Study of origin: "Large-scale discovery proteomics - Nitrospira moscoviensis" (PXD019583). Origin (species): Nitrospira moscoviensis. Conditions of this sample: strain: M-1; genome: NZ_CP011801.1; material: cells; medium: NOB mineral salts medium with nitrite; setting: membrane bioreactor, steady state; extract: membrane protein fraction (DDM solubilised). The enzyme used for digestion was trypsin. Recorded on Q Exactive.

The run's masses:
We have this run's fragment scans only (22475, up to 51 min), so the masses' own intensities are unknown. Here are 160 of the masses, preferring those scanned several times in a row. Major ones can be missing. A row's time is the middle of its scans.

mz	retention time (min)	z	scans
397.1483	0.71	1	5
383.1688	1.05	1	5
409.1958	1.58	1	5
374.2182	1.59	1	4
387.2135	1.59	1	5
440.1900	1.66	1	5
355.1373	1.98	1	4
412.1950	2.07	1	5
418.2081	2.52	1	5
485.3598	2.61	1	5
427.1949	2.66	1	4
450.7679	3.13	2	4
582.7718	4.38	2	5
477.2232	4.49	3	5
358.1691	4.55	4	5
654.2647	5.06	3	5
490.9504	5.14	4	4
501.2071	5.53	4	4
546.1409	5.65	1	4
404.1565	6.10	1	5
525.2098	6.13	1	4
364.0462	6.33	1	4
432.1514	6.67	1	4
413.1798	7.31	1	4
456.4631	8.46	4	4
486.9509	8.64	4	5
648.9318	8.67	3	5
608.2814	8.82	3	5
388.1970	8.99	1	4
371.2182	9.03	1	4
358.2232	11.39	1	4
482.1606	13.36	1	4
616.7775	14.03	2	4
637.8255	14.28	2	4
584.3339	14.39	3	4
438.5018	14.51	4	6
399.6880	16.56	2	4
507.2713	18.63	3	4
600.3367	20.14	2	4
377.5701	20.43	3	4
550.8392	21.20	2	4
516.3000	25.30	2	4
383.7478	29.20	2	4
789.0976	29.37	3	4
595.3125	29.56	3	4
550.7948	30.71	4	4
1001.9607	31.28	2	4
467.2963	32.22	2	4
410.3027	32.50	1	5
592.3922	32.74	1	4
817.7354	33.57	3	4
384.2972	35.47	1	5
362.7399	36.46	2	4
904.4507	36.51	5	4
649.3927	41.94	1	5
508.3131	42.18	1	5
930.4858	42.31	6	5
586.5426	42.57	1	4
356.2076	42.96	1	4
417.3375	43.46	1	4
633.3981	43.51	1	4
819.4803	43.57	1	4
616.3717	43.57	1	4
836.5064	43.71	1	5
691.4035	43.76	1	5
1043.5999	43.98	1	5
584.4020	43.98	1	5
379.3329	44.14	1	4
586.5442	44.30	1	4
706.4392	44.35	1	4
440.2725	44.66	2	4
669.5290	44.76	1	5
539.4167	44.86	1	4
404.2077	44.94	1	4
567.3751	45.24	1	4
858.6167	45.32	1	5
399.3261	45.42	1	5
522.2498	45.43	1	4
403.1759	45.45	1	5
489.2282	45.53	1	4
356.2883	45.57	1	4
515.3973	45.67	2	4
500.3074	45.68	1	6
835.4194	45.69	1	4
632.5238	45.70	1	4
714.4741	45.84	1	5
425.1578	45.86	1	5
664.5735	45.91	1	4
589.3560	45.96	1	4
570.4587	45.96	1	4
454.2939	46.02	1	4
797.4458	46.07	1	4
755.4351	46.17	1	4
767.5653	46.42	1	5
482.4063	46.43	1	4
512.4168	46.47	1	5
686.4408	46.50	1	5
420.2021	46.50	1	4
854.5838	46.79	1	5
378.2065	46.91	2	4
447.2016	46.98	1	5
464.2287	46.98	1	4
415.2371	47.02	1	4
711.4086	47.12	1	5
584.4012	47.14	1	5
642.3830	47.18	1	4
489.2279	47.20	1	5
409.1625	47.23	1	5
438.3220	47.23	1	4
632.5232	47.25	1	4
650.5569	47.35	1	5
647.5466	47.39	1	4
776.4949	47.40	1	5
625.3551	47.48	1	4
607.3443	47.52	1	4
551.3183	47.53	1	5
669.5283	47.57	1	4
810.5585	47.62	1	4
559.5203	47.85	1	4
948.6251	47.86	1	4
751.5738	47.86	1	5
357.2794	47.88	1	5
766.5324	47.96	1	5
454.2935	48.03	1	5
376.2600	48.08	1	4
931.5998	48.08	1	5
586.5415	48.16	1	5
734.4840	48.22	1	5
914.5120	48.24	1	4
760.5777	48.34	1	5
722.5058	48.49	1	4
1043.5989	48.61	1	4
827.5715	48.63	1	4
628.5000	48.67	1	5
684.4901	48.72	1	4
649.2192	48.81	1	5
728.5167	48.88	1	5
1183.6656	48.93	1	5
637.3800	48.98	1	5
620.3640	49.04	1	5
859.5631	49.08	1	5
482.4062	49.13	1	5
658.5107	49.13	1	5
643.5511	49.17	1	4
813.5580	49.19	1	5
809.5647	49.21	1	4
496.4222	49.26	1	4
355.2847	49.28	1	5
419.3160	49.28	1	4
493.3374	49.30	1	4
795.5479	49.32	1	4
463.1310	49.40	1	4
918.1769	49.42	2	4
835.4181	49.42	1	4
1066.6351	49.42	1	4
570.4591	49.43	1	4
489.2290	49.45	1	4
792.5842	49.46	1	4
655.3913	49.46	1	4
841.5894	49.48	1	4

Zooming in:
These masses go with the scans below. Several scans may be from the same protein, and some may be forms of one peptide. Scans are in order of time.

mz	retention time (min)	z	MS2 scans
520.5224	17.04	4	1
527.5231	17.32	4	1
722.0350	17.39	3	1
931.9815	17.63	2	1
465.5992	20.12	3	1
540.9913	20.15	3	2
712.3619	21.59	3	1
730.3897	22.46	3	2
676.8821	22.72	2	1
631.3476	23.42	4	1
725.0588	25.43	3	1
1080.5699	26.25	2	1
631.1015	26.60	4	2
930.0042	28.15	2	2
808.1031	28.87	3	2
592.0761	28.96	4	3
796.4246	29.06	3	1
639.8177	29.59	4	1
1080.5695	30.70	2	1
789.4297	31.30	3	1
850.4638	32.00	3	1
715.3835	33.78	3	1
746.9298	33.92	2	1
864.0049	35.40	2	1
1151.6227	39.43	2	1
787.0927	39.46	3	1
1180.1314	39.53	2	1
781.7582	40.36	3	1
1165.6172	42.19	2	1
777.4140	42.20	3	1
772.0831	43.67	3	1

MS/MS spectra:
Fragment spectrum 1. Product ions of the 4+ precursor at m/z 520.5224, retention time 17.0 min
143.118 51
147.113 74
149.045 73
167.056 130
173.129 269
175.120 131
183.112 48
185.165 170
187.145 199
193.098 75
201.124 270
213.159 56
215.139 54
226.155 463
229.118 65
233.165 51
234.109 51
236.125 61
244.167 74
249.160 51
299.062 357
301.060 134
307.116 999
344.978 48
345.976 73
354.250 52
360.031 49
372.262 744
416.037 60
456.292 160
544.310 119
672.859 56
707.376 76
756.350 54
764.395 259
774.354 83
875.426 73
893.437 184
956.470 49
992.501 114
Best hit: VTIDKDNSTIVEGYGDPKK, probability 0.90
Peak identities:
  147.113 y1
  372.262 y3
  544.310 y5
  707.376 y6
  764.395 y7
  893.437 y8
  992.501 y9
  201.124 b2
  354.250 y3-H2O
  875.426 y8-H2O
  183.112 b2-H2O
  956.470 b9-H2O
  173.129 a2

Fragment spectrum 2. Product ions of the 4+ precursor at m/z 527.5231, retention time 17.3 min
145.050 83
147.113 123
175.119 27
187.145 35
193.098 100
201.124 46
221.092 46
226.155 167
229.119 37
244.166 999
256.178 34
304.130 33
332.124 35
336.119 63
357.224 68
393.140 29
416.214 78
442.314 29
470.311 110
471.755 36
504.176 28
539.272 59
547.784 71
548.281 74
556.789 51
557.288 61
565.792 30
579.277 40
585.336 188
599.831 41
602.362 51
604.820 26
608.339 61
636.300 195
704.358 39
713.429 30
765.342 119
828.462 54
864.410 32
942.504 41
Best hit: RVTIDKDNSTIVEGYGDPK, probability 0.99
Peak identities:
  147.113 y1
  244.166 y2
  416.214 y4
  579.277 y5
  636.300 y6
  765.342 y7
  864.410 y8
  256.178 b2
  357.224 b3
  470.311 b4
  585.336 b5
  713.429 b6
  828.462 b7
  942.504 b8
  471.755 b8^2
  565.792 b10^2
  226.155 y2-H2O
  556.789 b10-H2O^2
  442.314 a4
  193.098 int. GY-CO
  201.124 int. VT
  221.092 int. GY
  229.119 int. ID
  336.119 int. YGD
  393.140 int. GYGD
  557.288 b10-H2O^2 isotope

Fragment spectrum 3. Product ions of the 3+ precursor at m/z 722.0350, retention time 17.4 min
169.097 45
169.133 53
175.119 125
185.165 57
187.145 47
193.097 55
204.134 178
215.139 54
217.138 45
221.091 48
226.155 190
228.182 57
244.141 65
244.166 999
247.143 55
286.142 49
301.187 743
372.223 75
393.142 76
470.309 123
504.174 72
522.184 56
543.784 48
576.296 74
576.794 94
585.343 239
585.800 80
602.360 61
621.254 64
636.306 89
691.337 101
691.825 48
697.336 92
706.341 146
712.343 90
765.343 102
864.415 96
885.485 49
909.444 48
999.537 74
Relative to scan 2, this peptide measures about 57.02 Da heavier. The peaks in common include that scan's b4, b5, y2, y6, y7 and y8. Shifted by that mass: that scan's b7 to 885.485, b8 to 999.537.
Best hit: RVTIDK[Carbamidomethyl]DNSTIVEGYGDPK, probability 0.55; RVTIDKD[Carbamidomethyl]NSTIVEGYGDPK, probability 0.15
The doubt is over which residue is modified.
Peak identities for the first candidate:
  244.166 y2
  636.306 y6
  765.343 y7
  864.415 y8
  470.309 b4
  585.343 b5
  885.485 b7
  999.537 b8
  543.784 b9^2
  226.155 y2-H2O
  585.800 b10-NH3^2
  228.182 a2
  187.145 int. TI-CO
  215.139 int. TI
  286.142 int. VEG
  393.142 int. GYGD

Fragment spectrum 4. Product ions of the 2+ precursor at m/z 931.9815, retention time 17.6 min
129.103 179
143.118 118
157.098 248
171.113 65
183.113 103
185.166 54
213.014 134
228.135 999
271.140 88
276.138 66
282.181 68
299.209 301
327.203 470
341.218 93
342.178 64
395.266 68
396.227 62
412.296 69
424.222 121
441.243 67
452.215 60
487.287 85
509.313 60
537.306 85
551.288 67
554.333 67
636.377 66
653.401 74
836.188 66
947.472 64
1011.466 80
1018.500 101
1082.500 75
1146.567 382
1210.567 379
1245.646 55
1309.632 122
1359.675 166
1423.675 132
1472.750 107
Best hit: GVAVINVGAATETEM[Oxidation]KEK, probability 0.99
Peak identities:
  551.288 y4
  1011.466 y8
  1082.500 y9
  1210.567 y11
  1309.632 y12
  1423.675 y13
  157.098 b2
  228.135 b3
  327.203 b4
  554.333 b6
  653.401 b7
  487.287 y4-CH4SO
  947.472 y8-CH4SO
  1146.567 y11-CH4SO
  1359.675 y13-CH4SO
  537.306 b6-NH3
  636.377 b7-NH3
  129.103 a2
  299.209 a4
  143.118 int. VA-CO
  171.113 int. VA
  271.140 int. NVG
  276.138 int. M[Oxidation]K
  342.178 int. NVGA

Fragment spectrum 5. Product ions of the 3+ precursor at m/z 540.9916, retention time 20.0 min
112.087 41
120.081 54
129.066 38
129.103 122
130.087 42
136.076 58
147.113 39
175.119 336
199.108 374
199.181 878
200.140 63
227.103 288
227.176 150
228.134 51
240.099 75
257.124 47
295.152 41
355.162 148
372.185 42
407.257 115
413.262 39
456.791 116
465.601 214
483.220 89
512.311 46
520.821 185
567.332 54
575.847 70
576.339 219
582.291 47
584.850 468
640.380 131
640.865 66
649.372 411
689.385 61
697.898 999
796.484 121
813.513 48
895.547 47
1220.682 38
Best hit: LIPEQQVGVNIVRR, probability 0.99
Peak identities:
  175.119 y1
  813.513 y7
  407.257 y7^2
  456.791 y8^2
  520.821 y9^2
  584.850 y10^2
  649.372 y11^2
  697.898 y12^2
  465.601 y12^3
  227.176 b2
  413.262 y3-NH3
  796.484 y7-NH3
  895.547 y8-NH3
  512.311 y9-NH3^2
  576.339 y10-NH3^2
  640.865 y11-NH3^2
  689.385 y12-NH3^2
  199.181 a2
  199.108 int. PE-CO
  200.140 int. QV-CO
  227.103 int. PE
  228.134 int. QV
  257.124 int. QQ
  355.162 int. PEQ
  483.220 int. PEQQ
  582.291 int. PEQQV
  112.087 R-NH3 immonium

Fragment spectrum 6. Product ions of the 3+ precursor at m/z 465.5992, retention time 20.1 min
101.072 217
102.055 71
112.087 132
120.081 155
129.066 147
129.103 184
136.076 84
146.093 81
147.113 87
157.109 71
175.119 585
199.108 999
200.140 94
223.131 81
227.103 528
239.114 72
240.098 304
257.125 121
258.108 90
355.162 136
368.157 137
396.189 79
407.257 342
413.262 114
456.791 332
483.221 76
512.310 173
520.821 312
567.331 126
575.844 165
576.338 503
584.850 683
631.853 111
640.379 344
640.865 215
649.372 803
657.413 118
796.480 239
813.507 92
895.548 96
Compared with scan 5, this peptide measures about 226.18 Da lighter. The peaks in common include that scan's y1, y7, y7^2, y8^2, y9^2, y10^2 and y11^2.
Best hit: PEQQVGVNIVRR, probability 0.99
Peak identities:
  175.119 y1
  657.413 y5
  813.507 y7
  407.257 y7^2
  456.791 y8^2
  520.821 y9^2
  584.850 y10^2
  649.372 y11^2
  227.103 b2
  355.162 b3
  483.221 b4
  157.109 y1-H2O
  413.262 y3-NH3
  796.480 y7-NH3
  895.548 y8-NH3
  512.310 y9-NH3^2
  576.338 y10-NH3^2
  640.865 y11-NH3^2
  199.108 a2
  240.098 int. EQ-H2O
  257.125 int. QQ
  258.108 int. EQ
  101.072 Q immonium
  102.055 E immonium
  112.087 R-NH3 immonium

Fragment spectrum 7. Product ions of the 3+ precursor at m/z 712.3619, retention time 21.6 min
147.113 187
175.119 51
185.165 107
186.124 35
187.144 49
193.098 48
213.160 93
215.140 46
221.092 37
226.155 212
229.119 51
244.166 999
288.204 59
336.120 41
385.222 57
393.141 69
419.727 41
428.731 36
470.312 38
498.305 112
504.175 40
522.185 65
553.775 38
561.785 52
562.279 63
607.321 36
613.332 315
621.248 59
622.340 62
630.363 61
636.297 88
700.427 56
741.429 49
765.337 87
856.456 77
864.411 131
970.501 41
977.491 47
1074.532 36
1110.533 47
Against scan 2, the neutral mass is about 28.00 Da heavier. Recurring here: scan 2's y1, y2, y6, y7 and y8. Moved by the same mass: scan 2's b3 to 385.222, b4 to 498.305, b5 to 613.332, b6 to 741.429, b7 to 856.456.
Best hit: [Formyl]-RVTIDKDNSTIVEGYGDPK, probability 0.85
Peak identities:
  147.113 y1
  244.166 y2
  636.297 y6
  765.337 y7
  864.411 y8
  977.491 y9
  385.222 b3
  498.305 b4
  613.332 b5
  741.429 b6
  856.456 b7
  428.731 b7^2
  970.501 b8
  226.155 y2-H2O
  419.727 b7-H2O^2
  470.312 a4
  185.165 int. IV-CO
  187.144 int. TI-CO
  193.098 int. GY-CO
  213.160 int. IV
  215.140 int. TI
  221.092 int. GY
  229.119 int. ID
  336.120 int. YGD
  393.141 int. GYGD

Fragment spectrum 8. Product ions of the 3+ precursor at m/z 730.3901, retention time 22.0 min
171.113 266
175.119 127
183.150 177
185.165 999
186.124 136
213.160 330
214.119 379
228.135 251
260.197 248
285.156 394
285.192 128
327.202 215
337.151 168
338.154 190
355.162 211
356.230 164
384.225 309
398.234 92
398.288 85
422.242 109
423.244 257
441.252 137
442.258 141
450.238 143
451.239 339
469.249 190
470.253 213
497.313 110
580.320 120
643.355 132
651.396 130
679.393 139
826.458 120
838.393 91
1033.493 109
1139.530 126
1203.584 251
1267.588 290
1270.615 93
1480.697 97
Best hit: IVGGVAVINVGAATETEM[Oxidation]K[Carbamidomethyl]EK, probability 0.20; IVGGVAVINVGAATETE[Carbamidomethyl]M[Oxidation]KEK, probability 0.05; IVGGVAVINVGAATETEM[Oxidation]KE[Carbamidomethyl]K, probability 0.05
The doubt is over which residue is modified.
Peak identities for the first candidate:
  838.393 y6
  1139.530 y9
  1267.588 y11
  1480.697 y13
  213.160 b2
  327.202 b4
  497.313 b6
  1203.584 y11-CH4SO
  185.165 a2
  214.119 int. VGG
  228.135 int. GVA
  285.156 int. GGVA
  384.225 int. INVG

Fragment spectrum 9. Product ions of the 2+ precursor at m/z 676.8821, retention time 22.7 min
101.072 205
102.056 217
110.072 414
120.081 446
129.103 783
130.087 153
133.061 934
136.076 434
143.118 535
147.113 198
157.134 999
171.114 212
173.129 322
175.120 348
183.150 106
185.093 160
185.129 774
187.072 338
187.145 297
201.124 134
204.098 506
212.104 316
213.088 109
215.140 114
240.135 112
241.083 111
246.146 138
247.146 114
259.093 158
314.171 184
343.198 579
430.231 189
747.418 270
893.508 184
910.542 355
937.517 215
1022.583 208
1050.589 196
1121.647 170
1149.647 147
Best hit: ALEEPIRQIVAN, probability 0.99
Peak identities:
  133.061 y1
  204.098 y2
  910.542 y8
  185.129 b2
  314.171 b3
  937.517 b8
  1050.589 b9
  1149.647 b10
  187.072 y2-NH3
  893.508 y8-NH3
  1022.583 y9-NH3
  157.134 a2
  143.118 int. VA-CO
  171.114 int. VA
  241.083 int. EE-H2O
  259.093 int. EE
  101.072 Q immonium
  102.056 E immonium

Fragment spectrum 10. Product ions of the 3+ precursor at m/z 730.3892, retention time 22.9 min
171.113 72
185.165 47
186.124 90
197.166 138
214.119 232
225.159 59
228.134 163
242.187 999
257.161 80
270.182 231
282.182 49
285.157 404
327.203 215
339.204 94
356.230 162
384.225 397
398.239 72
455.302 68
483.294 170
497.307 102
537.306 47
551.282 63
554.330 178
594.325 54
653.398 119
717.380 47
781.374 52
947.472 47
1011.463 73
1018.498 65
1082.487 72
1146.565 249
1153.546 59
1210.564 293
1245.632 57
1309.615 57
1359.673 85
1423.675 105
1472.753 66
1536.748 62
Relative to scan 4, this peptide measures about 326.20 Da heavier. Recurring here: that scan's y4, y8, y11, y12 and y13. Shifted by that mass: that scan's b2 to 483.294 (b5 here), b3 to 554.330 (b6 here), b4 to 653.398 (b7 here).
Best hit: [Carbamidomethyl]-IVGGVAVINVGAATETEM[Oxidation]KEK, probability 0.90
Peak identities:
  551.282 y4
  781.374 y6
  1011.463 y8
  1153.546 y10
  1210.564 y11
  1309.615 y12
  1423.675 y13
  1536.748 y14
  171.113 b1
  270.182 b2
  327.203 b3
  384.225 b4
  483.294 b5
  554.330 b6
  653.398 b7
  717.380 y6-CH4SO
  947.472 y8-CH4SO
  1146.565 y11-CH4SO
  1245.632 y12-CH4SO
  1359.673 y13-CH4SO
  1472.753 y14-CH4SO
  242.187 a2
  356.230 a4
  186.124 int. NV-CO
  214.119 int. NV
  228.134 int. IN
  285.157 int. GGVA
  398.239 int. AVIN

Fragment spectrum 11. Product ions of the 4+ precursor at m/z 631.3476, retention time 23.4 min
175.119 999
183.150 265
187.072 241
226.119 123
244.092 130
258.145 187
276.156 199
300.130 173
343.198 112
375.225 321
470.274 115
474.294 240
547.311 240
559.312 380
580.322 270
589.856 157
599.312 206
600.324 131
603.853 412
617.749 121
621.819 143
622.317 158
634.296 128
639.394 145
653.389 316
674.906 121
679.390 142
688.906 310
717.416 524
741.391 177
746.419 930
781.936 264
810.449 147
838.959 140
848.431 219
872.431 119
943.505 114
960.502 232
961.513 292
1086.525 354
Best hit: RALEEPIRQIVAN[Deamidated]AGGEGSVVVEK, probability 0.99
Peak identities:
  276.156 y2
  375.225 y3
  474.294 y4
  717.416 y7
  960.502 y10
  470.274 b4
  599.312 b5
  547.311 b9^2
  603.853 b10^2
  653.389 b11^2
  688.906 b12^2
  746.419 b13^2
  781.936 b14^2
  810.449 b15^2
  838.959 b16^2
  258.145 y2-H2O
  187.072 int. AN[Deamidated]
  244.092 int. N[Deamidated]AG
  343.198 int. GSVV

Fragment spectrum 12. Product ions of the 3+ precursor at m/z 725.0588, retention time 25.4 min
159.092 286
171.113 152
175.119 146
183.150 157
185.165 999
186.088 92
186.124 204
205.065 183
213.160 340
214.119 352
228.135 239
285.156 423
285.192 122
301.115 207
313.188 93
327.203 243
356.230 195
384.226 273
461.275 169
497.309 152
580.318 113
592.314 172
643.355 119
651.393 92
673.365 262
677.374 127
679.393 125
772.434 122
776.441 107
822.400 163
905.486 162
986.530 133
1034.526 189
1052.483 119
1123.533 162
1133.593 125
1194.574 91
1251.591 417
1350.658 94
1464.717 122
Best hit: IVGGVAVINVGAATETEMK[Carbamidomethyl]EK, probability 0.50; IVGGVAVINVGAATETEMKE[Carbamidomethyl]K, probability 0.10; IVGGVAVINVGAATETEMKEK[Carbamidomethyl], probability 0.10
The doubt is over which residue is modified.
Peak identities for the first candidate:
  461.275 y3
  592.314 y4
  822.400 y6
  1052.483 y8
  1123.533 y9
  1194.574 y10
  1251.591 y11
  1350.658 y12
  1464.717 y13
  213.160 b2
  327.203 b4
  497.309 b6
  185.165 a2
  171.113 int. VA
  186.124 int. NV-CO
  214.119 int. NV
  228.135 int. IN
  285.156 int. GGVA
  313.188 int. VGGV
  384.226 int. INVG

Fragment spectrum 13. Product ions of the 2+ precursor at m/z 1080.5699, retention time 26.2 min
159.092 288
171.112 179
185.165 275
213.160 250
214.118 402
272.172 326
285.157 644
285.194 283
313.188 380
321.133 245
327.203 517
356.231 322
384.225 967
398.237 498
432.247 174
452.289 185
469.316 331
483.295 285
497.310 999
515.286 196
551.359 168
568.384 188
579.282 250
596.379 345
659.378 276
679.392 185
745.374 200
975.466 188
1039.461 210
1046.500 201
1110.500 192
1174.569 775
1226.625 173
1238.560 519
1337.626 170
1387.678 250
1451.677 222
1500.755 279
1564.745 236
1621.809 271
Best hit: IVGGVAVINVGAATETEM[Oxidation]K[Formyl]EK, probability 0.85
Peak identities:
  432.247 y3
  579.282 y4
  1039.461 y8
  1110.500 y9
  1238.560 y11
  1337.626 y12
  1451.677 y13
  1564.745 y14
  213.160 b2
  327.203 b4
  497.310 b6
  596.379 b7
  515.286 y4-CH4SO
  745.374 y6-CH4SO
  975.466 y8-CH4SO
  1046.500 y9-CH4SO
  1174.569 y11-CH4SO
  1387.678 y13-CH4SO
  1500.755 y14-CH4SO
  185.165 a2
  469.316 a6
  568.384 a7
  214.118 int. VGG
  285.157 int. GGVA
  313.188 int. VGGV
  384.225 int. INVG

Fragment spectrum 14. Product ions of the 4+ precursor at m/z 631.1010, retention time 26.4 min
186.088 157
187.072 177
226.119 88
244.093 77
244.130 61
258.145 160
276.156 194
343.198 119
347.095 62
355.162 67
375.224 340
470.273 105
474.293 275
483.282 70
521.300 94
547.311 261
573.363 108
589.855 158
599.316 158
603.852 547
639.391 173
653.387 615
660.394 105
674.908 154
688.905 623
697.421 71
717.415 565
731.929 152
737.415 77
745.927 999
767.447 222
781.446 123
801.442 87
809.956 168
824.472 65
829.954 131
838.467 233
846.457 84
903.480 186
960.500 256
Against scan 11, the neutral mass is about 0.99 Da lighter. The peaks in common include scan 11's b10^2, b11^2, b12^2, y2, y3, y4, y7 and y10. Moved by the same mass, divided by the ion's charge: that scan's b13^2 to 745.927, b14^2 to 781.446, b15^2 to 809.956, b16^2 to 838.467.
Best hit: RALEEPIRQIVANAGGEGSVVVEK, probability 0.99
Peak identities:
  276.156 y2
  375.224 y3
  474.293 y4
  573.363 y5
  660.394 y6
  717.415 y7
  846.457 y8
  903.480 y9
  960.500 y10
  470.273 b4
  599.316 b5
  483.282 b8^2
  547.311 b9^2
  603.852 b10^2
  653.387 b11^2
  688.905 b12^2
  745.927 b13^2
  781.446 b14^2
  521.300 b14^3
  809.956 b15^2
  838.467 b16^2
  258.145 y2-H2O
  737.415 b13-NH3^2
  801.442 b15-NH3^2
  829.954 b16-NH3^2
  186.088 int. AN
  187.072 int. GE
  226.119 int. GSV-H2O
  244.093 int. GGE
  244.130 int. GSV
  343.198 int. GSVV

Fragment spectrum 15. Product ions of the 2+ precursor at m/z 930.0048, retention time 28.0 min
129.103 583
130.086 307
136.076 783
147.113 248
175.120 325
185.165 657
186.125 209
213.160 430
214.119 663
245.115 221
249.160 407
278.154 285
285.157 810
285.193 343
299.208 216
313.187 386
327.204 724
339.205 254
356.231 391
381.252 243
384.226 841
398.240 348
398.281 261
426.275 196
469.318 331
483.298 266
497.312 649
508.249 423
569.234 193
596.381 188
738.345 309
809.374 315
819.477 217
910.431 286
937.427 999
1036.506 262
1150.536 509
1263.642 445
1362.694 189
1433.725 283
Against scan 13, this peptide measures about 301.13 Da lighter. The peaks in common include scan 13's b2, b4, b6 and b7. Moved by the same mass: scan 13's y4 to 278.154 (y2 here), y8 to 738.345 (y6 here), y9 to 809.374 (y7 here), y11 to 937.427 (y9 here), y12 to 1036.506 (y10 here).
Best hit: IVGGVAVINVGAATETEMK, probability 0.99
Peak identities:
  147.113 y1
  278.154 y2
  508.249 y4
  738.345 y6
  809.374 y7
  937.427 y9
  1036.506 y10
  1150.536 y11
  1263.642 y12
  1362.694 y13
  1433.725 y14
  213.160 b2
  327.204 b4
  426.275 b5
  497.312 b6
  596.381 b7
  129.103 y1-H2O
  130.086 y1-NH3
  185.165 a2
  299.208 a4
  398.281 a5
  469.318 a6
  186.125 int. NV-CO
  214.119 int. NV
  285.157 int. GGVA
  313.187 int. VGGV
  384.226 int. INVG
  398.240 int. AVIN

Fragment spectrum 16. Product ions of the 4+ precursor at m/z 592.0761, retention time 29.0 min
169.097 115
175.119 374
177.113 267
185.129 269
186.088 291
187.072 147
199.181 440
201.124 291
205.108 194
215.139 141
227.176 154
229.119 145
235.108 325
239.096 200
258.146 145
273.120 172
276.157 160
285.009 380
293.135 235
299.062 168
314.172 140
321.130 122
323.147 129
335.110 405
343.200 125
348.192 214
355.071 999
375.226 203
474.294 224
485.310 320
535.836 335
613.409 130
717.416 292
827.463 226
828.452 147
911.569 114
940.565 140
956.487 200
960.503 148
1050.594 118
Relative to scan 14, this peptide measures about 156.10 Da lighter. The peaks in common include that scan's y2, y3, y4, y7 and y10. Moved by the same mass: that scan's b4 to 314.172 (b3 here).
Best hit: ALEEPIRQIVANAGGEGSVVVEK, probability 0.90
Peak identities:
  276.157 y2
  375.226 y3
  474.294 y4
  717.416 y7
  960.503 y10
  185.129 b2
  314.172 b3
  1050.594 b9
  258.146 y2-H2O
  828.452 y8-H2O

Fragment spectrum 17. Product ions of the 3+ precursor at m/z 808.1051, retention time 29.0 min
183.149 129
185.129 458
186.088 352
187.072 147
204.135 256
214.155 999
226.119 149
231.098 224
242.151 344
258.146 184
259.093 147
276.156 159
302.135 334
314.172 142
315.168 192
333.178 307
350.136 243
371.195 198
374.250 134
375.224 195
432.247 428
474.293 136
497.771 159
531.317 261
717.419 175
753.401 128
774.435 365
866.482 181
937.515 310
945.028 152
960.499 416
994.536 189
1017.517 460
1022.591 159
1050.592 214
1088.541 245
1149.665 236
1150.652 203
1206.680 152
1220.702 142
Relative to scan 16, this peptide measures about 57.02 Da heavier. Shared peaks include that scan's b2, b3 and b9. Shifted by that mass: scan 16's y2 to 333.178, y3 to 432.247, y4 to 531.317, y7 to 774.435, y10 to 1017.517.
Best hit: ALEEPIRQIVANAGGEGSVVVEK[Carbamidomethyl], probability 0.60; ALEEPIRQIVANAGGEGSVVVE[Carbamidomethyl]K, probability 0.10
The doubt is over which residue is modified.
Peak identities for the first candidate:
  204.135 y1
  333.178 y2
  432.247 y3
  531.317 y4
  717.419 y6
  774.435 y7
  960.499 y9
  1017.517 y10
  185.129 b2
  314.172 b3
  937.515 b8
  1050.592 b9
  1149.665 b10
  1220.702 b11
  315.168 y2-H2O
  186.088 int. AN
  187.072 int. GE
  214.155 int. QI-CO
  231.098 int. EE-CO
  242.151 int. QI
  259.093 int. EE

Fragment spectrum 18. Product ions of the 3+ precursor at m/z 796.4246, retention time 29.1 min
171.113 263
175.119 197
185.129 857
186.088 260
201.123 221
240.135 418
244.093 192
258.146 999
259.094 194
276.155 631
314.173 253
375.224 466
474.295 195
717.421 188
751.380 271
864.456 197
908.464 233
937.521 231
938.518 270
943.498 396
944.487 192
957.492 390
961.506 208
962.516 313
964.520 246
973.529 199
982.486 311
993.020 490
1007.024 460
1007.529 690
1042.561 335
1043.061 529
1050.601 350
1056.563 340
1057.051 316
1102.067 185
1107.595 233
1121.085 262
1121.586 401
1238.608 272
Relative to scan 16, the neutral mass is about 21.98 Da heavier. The peaks in common include that scan's b2, b3, b9, y2, y3, y4 and y7. Shifted by that mass: that scan's y10 to 982.486.
Best hit: ALEEPIRQIVANAGGEGSVVVEK, carrying a sodium ion in place of a proton (+21.982 Da) at an undetermined site, probability 0.90
Peak identities:
  276.155 y2
  375.224 y3
  474.295 y4
  717.421 y7
  982.486 y10
  1238.608 y13
  1102.067 y21^2
  185.129 b2
  314.173 b3
  937.521 b8
  1050.601 b9
  864.456 b17^2
  957.492 b19^2
  1007.024 b20^2
  1056.563 b21^2
  1121.085 b22^2
  258.146 y2-H2O
  964.520 y19-NH3^2
  171.113 int. VA
  186.088 int. AN
  259.094 int. EE
  938.518 b8 isotope
  1007.529 b20^2 isotope
  1121.586 b22^2 isotope

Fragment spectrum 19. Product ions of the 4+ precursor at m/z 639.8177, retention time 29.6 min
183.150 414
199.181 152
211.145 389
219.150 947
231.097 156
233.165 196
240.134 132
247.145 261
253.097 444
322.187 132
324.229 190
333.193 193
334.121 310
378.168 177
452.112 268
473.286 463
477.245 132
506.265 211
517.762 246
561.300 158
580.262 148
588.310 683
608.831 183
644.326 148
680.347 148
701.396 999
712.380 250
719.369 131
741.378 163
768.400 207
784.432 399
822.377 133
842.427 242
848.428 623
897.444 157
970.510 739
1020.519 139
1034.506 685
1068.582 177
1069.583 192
Best hit: VR[Deamidated]ADKNVNAGFNAATEEYVDMIK, probability 0.35; VRADKN[Deamidated]VNAGFNAATEEYVDMIK, probability 0.35
The doubt is over which residue is modified.
Peak identities for the first candidate:
  506.265 y4
  768.400 y6
  897.444 y7
  784.432 b7
  644.326 b12^2
  477.245 b14^3
  588.310 y5-NH3
  240.134 b2-NH3

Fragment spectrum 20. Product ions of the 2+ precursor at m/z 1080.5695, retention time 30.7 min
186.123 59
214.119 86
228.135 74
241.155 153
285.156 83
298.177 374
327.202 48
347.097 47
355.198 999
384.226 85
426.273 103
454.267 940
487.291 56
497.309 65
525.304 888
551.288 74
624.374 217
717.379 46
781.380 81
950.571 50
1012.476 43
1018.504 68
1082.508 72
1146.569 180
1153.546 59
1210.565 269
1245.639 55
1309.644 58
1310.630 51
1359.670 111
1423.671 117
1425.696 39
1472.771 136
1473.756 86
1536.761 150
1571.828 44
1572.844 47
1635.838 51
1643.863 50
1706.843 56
Compared with scan 10, this peptide measures about 29.02 Da lighter. Shared peaks include scan 10's y4, y6, y10, y11, y13 and y14. Shifted by that mass: scan 10's b2 to 241.155, b3 to 298.177, b4 to 355.198, b5 to 454.267, b6 to 525.304.
Best hit: [Formyl]-IVGGVAVINVGAATETEM[Oxidation]KEK, probability 0.90
Peak identities:
  551.288 y4
  781.380 y6
  1082.508 y9
  1153.546 y10
  1210.565 y11
  1309.644 y12
  1423.671 y13
  1536.761 y14
  1635.838 y15
  241.155 b2
  298.177 b3
  355.198 b4
  454.267 b5
  525.304 b6
  624.374 b7
  950.571 b10
  487.291 y4-CH4SO
  717.379 y6-CH4SO
  1018.504 y9-CH4SO
  1146.569 y11-CH4SO
  1245.639 y12-CH4SO
  1359.670 y13-CH4SO
  1472.771 y14-CH4SO
  1571.828 y15-CH4SO
  327.202 a4
  426.273 a5
  497.309 a6
  186.123 int. NV-CO
  214.119 int. NV
  228.135 int. IN
  285.156 int. GGVA
  384.226 int. INVG
  1572.844 y15-CH4SO isotope

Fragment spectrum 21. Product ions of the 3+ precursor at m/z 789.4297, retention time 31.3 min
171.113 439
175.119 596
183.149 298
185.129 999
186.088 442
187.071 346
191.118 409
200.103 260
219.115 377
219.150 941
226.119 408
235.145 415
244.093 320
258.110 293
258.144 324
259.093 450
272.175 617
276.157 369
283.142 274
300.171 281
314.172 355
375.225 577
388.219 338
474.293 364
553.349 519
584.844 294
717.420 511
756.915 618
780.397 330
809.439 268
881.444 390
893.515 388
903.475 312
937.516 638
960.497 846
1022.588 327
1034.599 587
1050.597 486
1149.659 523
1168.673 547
Best hit: ALEEPIRQIVANAGGEGSVVVEK via the M+1 peak, probability 0.75; ALEEPIRQIVAN[Deamidated]AGGEGSVVVEK, probability 0.10
A deamidated peptide is hard to tell from a heavier isotope of the unmodified one.
Peak identities for the first candidate:
  276.157 y2
  375.225 y3
  474.293 y4
  717.420 y7
  903.475 y9
  960.497 y10
  185.129 b2
  314.172 b3
  809.439 b7
  937.516 b8
  1050.597 b9
  1149.659 b10
  258.144 y2-H2O
  186.088 int. AGG
  244.093 int. GGE

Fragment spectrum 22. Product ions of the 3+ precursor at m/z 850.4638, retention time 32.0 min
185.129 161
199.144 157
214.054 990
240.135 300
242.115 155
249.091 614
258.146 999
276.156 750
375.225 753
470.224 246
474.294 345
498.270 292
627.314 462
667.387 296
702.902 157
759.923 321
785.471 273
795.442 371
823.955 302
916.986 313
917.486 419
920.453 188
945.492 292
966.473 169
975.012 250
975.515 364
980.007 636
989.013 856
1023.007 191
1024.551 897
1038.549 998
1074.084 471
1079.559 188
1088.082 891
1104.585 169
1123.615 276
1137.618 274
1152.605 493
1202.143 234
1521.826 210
Best hit: [Formyl]-RALEEPIRQIVANAGGEGSVVVEK, probability 0.40
Peak identities:
  276.156 y2
  375.225 y3
  474.294 y4
  498.270 b4
  627.314 b5
  667.387 b11^2
  702.902 b12^2
  759.923 b13^2
  795.442 b14^2
  823.955 b15^2
  916.986 b17^2
  945.492 b18^2
  989.013 b19^2
  1038.549 b20^2
  1088.082 b21^2
  1137.618 b22^2
  1202.143 b23^2
  258.146 y2-H2O
  1104.585 b9-NH3
  980.007 b19-H2O^2
  1079.559 b21-NH3^2
  185.129 int. AL
  199.144 int. VV
  917.486 b17^2 isotope

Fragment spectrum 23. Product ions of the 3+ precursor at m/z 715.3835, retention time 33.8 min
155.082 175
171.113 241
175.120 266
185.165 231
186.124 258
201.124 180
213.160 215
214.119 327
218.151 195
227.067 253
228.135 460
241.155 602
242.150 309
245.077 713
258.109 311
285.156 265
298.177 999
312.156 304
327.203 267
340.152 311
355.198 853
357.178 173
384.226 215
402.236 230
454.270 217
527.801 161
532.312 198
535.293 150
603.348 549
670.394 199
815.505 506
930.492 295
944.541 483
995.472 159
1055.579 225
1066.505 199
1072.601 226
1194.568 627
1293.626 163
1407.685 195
Compared with scan 20, the neutral mass is about 16.00 Da lighter. Shared peaks include that scan's b2, b3, b4 and b5. Moved by the same mass: scan 20's y4 to 535.293, y9 to 1066.505, y11 to 1194.568, y12 to 1293.626, y13 to 1407.685.
Best hit: [Formyl]-IVGGVAVINVGAATETEMKEK, probability 0.90
Peak identities:
  535.293 y4
  995.472 y8
  1066.505 y9
  1194.568 y11
  1293.626 y12
  1407.685 y13
  241.155 b2
  298.177 b3
  355.198 b4
  454.270 b5
  213.160 a2
  327.203 a4
  214.119 int. VGG
  228.135 int. GVA
  285.156 int. GGVA
  384.226 int. INVG

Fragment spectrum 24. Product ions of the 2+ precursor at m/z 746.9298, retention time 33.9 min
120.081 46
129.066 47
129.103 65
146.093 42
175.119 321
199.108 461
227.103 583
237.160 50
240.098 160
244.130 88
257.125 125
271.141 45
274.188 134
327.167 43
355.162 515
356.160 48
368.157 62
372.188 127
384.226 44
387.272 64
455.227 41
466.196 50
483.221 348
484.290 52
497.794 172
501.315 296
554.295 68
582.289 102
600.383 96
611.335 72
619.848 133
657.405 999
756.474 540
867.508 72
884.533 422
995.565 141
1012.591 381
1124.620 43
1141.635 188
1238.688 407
Best hit: [Formyl]-LIPEQQVGVNIVR, probability 0.85
Peak identities:
  175.119 y1
  274.188 y2
  387.272 y3
  501.315 y4
  600.383 y5
  657.405 y6
  756.474 y7
  884.533 y8
  1012.591 y9
  1141.635 y10
  1238.688 y11
  619.848 y11^2
  484.290 y4-NH3
  867.508 y8-NH3
  995.565 y9-NH3
  611.335 y11-NH3^2
  237.160 b2-H2O
  199.108 int. PE-CO
  227.103 int. PE
  257.125 int. QQ
  271.141 int. GVN
  355.162 int. PEQ
  384.226 int. QVGV
  483.221 int. PEQQ
  582.289 int. PEQQV

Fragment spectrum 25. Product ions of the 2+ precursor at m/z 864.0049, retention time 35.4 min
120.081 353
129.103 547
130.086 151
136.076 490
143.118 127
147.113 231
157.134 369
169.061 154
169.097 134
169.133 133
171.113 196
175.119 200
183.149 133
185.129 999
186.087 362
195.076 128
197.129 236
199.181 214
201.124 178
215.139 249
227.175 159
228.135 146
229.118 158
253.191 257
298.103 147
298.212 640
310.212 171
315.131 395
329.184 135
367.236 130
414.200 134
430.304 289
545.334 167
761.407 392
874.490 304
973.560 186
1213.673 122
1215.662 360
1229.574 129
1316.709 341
Best hit: IAILTGGQVISEDLGIK, probability 0.99
Peak identities:
  147.113 y1
  430.304 y4
  545.334 y5
  761.407 y7
  874.490 y8
  973.560 y9
  1215.662 y12
  1316.709 y13
  185.129 b2
  298.212 b3
  129.103 y1-H2O
  130.086 y1-NH3
  157.134 a2
  143.118 int. LG-CO
  171.113 int. LG
  186.087 int. GQ
  197.129 int. LT-H2O
  199.181 int. IL-CO
  201.124 int. IS
  215.139 int. LT
  227.175 int. IL
  228.135 int. QV
  229.118 int. DL
  329.184 int. LTGG

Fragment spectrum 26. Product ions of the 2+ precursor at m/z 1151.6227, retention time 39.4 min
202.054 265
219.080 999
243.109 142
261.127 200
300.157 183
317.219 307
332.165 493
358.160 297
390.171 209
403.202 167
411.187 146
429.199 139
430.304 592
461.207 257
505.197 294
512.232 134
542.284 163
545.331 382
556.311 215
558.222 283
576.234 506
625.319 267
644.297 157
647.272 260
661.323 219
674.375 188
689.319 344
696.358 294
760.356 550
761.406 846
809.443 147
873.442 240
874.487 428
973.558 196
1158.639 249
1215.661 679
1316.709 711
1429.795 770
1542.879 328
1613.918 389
Compared with scan 25, this peptide measures about 575.24 Da heavier. Shared peaks include scan 25's y4, y5, y7, y8, y9, y12 and y13. Shifted by that mass: that scan's b2 to 760.356 (b7 here), b3 to 873.442 (b8 here).
Best hit: AM[Oxidation]LEDIAILTGGQVISEDLGIK, probability 0.99
Peak identities:
  317.219 y3
  430.304 y4
  545.331 y5
  674.375 y6
  761.406 y7
  874.487 y8
  973.558 y9
  1158.639 y11
  1215.661 y12
  1316.709 y13
  1429.795 y14
  1542.879 y15
  1613.918 y16
  219.080 b2
  332.165 b3
  461.207 b4
  576.234 b5
  689.319 b6
  760.356 b7
  873.442 b8
  558.222 b5-H2O
  625.319 b6-CH4SO
  696.358 b7-CH4SO
  809.443 b8-CH4SO
  661.323 a6
  243.109 int. GGQ
  261.127 int. M[Oxidation]L
  300.157 int. DIA
  358.160 int. LED
  390.171 int. M[Oxidation]LE
  429.199 int. EDIA
  505.197 int. M[Oxidation]LED

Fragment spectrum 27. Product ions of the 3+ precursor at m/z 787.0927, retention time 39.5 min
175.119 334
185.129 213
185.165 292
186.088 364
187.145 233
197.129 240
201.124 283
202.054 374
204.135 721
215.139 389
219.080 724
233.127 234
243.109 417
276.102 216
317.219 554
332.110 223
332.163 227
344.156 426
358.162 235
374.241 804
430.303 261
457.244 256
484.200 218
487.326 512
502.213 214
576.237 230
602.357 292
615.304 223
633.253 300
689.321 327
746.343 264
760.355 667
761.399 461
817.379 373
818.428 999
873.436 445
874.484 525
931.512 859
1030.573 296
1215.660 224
Best hit: no reliable match

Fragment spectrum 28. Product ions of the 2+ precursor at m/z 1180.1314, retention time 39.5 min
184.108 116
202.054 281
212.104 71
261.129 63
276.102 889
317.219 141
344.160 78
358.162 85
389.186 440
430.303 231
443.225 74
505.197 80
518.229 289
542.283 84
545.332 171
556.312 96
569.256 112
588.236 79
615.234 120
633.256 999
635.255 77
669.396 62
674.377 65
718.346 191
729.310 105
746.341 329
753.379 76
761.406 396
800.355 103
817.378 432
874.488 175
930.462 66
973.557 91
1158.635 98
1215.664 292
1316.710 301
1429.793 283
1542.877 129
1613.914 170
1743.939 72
Compared with scan 26, this peptide measures about 57.02 Da heavier. Shared peaks include scan 26's y8, y9, y11, y12, y13, y14, y15 and y16. Shifted by that mass: scan 26's b2 to 276.102, b3 to 389.186, b4 to 518.229, b5 to 633.256, b6 to 746.341.
Best hit: [Carbamidomethyl]-AM[Oxidation]LEDIAILTGGQVISEDLGIK, probability 0.90
Peak identities:
  317.219 y3
  430.303 y4
  545.332 y5
  674.377 y6
  761.406 y7
  874.488 y8
  973.557 y9
  1158.635 y11
  1215.664 y12
  1316.710 y13
  1429.793 y14
  1542.877 y15
  1613.914 y16
  276.102 b2
  389.186 b3
  518.229 b4
  633.256 b5
  746.341 b6
  817.378 b7
  930.462 b8
  212.104 b2-CH4SO
  569.256 b5-CH4SO
  753.379 b7-CH4SO
  718.346 a6
  261.129 int. M[Oxidation]L
  344.160 int. TGGQ
  358.162 int. LED
  505.197 int. M[Oxidation]LED

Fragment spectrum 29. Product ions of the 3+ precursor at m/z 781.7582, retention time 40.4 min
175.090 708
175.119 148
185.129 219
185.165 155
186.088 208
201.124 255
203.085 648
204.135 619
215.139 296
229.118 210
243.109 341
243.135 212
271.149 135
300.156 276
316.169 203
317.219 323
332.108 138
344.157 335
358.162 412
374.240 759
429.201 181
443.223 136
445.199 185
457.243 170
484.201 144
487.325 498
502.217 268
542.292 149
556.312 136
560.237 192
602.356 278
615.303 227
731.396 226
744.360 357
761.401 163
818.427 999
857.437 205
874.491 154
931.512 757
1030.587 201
Best hit: no confident match

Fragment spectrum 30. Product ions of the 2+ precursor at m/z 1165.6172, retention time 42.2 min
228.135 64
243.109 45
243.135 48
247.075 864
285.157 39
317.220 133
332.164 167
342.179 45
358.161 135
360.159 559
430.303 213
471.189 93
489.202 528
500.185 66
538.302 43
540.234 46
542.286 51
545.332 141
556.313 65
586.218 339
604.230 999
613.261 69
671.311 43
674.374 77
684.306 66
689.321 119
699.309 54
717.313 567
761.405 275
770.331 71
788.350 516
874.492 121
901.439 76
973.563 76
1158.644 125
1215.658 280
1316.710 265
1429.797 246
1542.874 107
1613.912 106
Against scan 26, the neutral mass is about 27.99 Da heavier. The peaks in common include scan 26's y8, y9, y11, y12, y13, y14, y15 and y16. Shifted by that mass: that scan's b2 to 247.075, b3 to 360.159, b4 to 489.202, b5 to 604.230, b6 to 717.313.
Best hit: [Formyl]-AM[Oxidation]LEDIAILTGGQVISEDLGIK, probability 0.90
Peak identities:
  317.220 y3
  430.303 y4
  545.332 y5
  674.374 y6
  761.405 y7
  874.492 y8
  973.563 y9
  1158.644 y11
  1215.658 y12
  1316.710 y13
  1429.797 y14
  1542.874 y15
  1613.912 y16
  247.075 b2
  360.159 b3
  489.202 b4
  604.230 b5
  717.313 b6
  788.350 b7
  901.439 b8
  471.189 b4-H2O
  540.234 b5-CH4SO
  586.218 b5-H2O
  699.309 b6-H2O
  332.164 a3
  689.321 a6
  228.135 int. QV
  243.109 int. GGQ
  243.135 int. LE
  285.157 int. GQV
  342.179 int. GGQV
  358.161 int. LED

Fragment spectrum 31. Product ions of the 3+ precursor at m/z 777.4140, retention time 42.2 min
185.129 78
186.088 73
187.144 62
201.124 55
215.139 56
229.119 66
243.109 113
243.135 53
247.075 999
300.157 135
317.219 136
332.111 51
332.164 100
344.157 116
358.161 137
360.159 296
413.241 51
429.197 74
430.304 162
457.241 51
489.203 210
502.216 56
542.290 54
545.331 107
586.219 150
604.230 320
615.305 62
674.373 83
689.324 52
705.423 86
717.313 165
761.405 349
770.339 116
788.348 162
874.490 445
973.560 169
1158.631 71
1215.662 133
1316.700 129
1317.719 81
The same neutral mass as scan 30, in a different charge state and at about the same time. The peaks in common include that scan's y5, y6, y7, y8, y9, y11, y12 and y13.
Best hit: [Formyl]-AM[Oxidation]LEDIAILTGGQVISEDLGIK, probability 0.90
Peak identities:
  317.219 y3
  430.304 y4
  545.331 y5
  674.373 y6
  761.405 y7
  874.490 y8
  973.560 y9
  1158.631 y11
  1215.662 y12
  1316.700 y13
  247.075 b2
  360.159 b3
  489.203 b4
  604.230 b5
  717.313 b6
  788.348 b7
  586.219 b5-H2O
  770.339 b7-H2O
  332.164 a3
  689.324 a6
  185.129 int. IA
  186.088 int. GQ
  187.144 int. LT-CO
  201.124 int. IS
  215.139 int. LT
  229.119 int. DI
  243.109 int. GGQ
  243.135 int. LE
  300.157 int. DIA
  332.111 int. SED
  344.157 int. TGGQ
  358.161 int. LED
  413.241 int. DIAI
  429.197 int. EDIA

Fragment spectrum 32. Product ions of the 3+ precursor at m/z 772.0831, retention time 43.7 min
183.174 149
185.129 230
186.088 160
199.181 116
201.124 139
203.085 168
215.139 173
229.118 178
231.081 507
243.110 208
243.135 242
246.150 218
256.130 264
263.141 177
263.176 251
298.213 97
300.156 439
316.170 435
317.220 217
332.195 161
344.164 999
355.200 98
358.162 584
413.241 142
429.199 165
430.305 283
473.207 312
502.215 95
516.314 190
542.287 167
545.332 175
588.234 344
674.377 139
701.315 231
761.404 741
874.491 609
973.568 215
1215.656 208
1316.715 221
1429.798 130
Compared with scan 30, the neutral mass is about 15.99 Da lighter. Shared peaks include scan 30's y5, y6, y7, y8, y9, y12, y13 and y14. Moved by the same mass: that scan's b2 to 231.081, b3 to 344.164, b4 to 473.207, b5 to 588.234, b6 to 701.315.
Best hit: [Formyl]-AMLEDIAILTGGQVISEDLGIK, probability 0.85
Peak identities:
  317.220 y3
  430.305 y4
  545.332 y5
  674.377 y6
  761.404 y7
  874.491 y8
  973.568 y9
  1215.656 y12
  1316.715 y13
  1429.798 y14
  231.081 b2
  344.164 b3
  473.207 b4
  588.234 b5
  701.315 b6
  203.085 a2
  316.170 a3
  185.129 int. IA
  186.088 int. GQ
  201.124 int. IS
  215.139 int. LT
  229.118 int. DI
  243.110 int. GGQ
  243.135 int. LE
  298.213 int. IAI
  300.156 int. DIA
  358.162 int. LED
  413.241 int. DIAI
  429.199 int. EDIA

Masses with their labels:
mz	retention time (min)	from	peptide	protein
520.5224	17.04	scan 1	VTIDKDNSTIVEGYGDPKK	groEL
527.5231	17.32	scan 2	RVTIDKDNSTIVEGYGDPK	groEL
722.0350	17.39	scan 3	RVTIDK[Carbamidomethyl]DNSTIVEGYGDPK (uncertain)	groEL, if the peptide is right
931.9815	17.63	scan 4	GVAVINVGAATETEM[Oxidation]KEK	groEL
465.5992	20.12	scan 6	PEQQVGVNIVRR	groEL
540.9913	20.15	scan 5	LIPEQQVGVNIVRR	groEL
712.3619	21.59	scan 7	[Formyl]-RVTIDKDNSTIVEGYGDPK	groEL
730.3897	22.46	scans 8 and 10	[Carbamidomethyl]-IVGGVAVINVGAATETEM[Oxidation]KEK	groEL
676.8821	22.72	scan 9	ALEEPIRQIVAN	groEL
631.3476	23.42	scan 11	RALEEPIRQIVAN[Deamidated]AGGEGSVVVEK	groEL
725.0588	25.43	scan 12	IVGGVAVINVGAATETEMK[Carbamidomethyl]EK (uncertain)	groEL, if the peptide is right
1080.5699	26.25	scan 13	IVGGVAVINVGAATETEM[Oxidation]K[Formyl]EK	groEL
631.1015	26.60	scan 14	RALEEPIRQIVANAGGEGSVVVEK	groEL
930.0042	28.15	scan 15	IVGGVAVINVGAATETEMK	groEL
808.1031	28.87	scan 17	ALEEPIRQIVANAGGEGSVVVEK[Carbamidomethyl] (uncertain)	groEL, if the peptide is right
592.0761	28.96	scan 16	ALEEPIRQIVANAGGEGSVVVEK	groEL
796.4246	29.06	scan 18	ALEEPIRQIVANAGGEGSVVVEK with a sodium ion in place of a proton (+21.982 Da); the site is not settled	groEL
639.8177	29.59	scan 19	VR[Deamidated]ADKNVNAGFNAATEEYVDMIK (only a guess)	groEL, if the peptide is right
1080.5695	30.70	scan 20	[Formyl]-IVGGVAVINVGAATETEM[Oxidation]KEK	groEL
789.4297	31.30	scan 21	ALEEPIRQIVANAGGEGSVVVEK via the M+1 peak (uncertain)	groEL
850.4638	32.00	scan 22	[Formyl]-RALEEPIRQIVANAGGEGSVVVEK (only a guess)	groEL, if the peptide is right
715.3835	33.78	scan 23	[Formyl]-IVGGVAVINVGAATETEMKEK	groEL
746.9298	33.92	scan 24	[Formyl]-LIPEQQVGVNIVR	groEL
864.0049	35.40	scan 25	IAILTGGQVISEDLGIK	groEL
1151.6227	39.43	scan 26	AM[Oxidation]LEDIAILTGGQVISEDLGIK	groEL
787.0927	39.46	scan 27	unassigned	-
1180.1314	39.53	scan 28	[Carbamidomethyl]-AM[Oxidation]LEDIAILTGGQVISEDLGIK	groEL
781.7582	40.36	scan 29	unassigned	-
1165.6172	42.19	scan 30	[Formyl]-AM[Oxidation]LEDIAILTGGQVISEDLGIK	groEL
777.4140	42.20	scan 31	[Formyl]-AM[Oxidation]LEDIAILTGGQVISEDLGIK	groEL
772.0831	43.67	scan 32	[Formyl]-AMLEDIAILTGGQVISEDLGIK	groEL

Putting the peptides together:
- Scans 1, 2, 4, 5, 6, 7, 9, 10, 11, 13, 14, 15, 16, 18, 20, 21, 23, 24, 25, 26, 28, 30, 31 and 32: 13 peptides of Chaperonin GroEL (groEL, A0A0K2G9S5). These scans cover residues 286-307, 321-340, 371-391 and 430-466 of its 545 residues. Scans 3, 8, 12, 17, 19 and 22 may belong here too.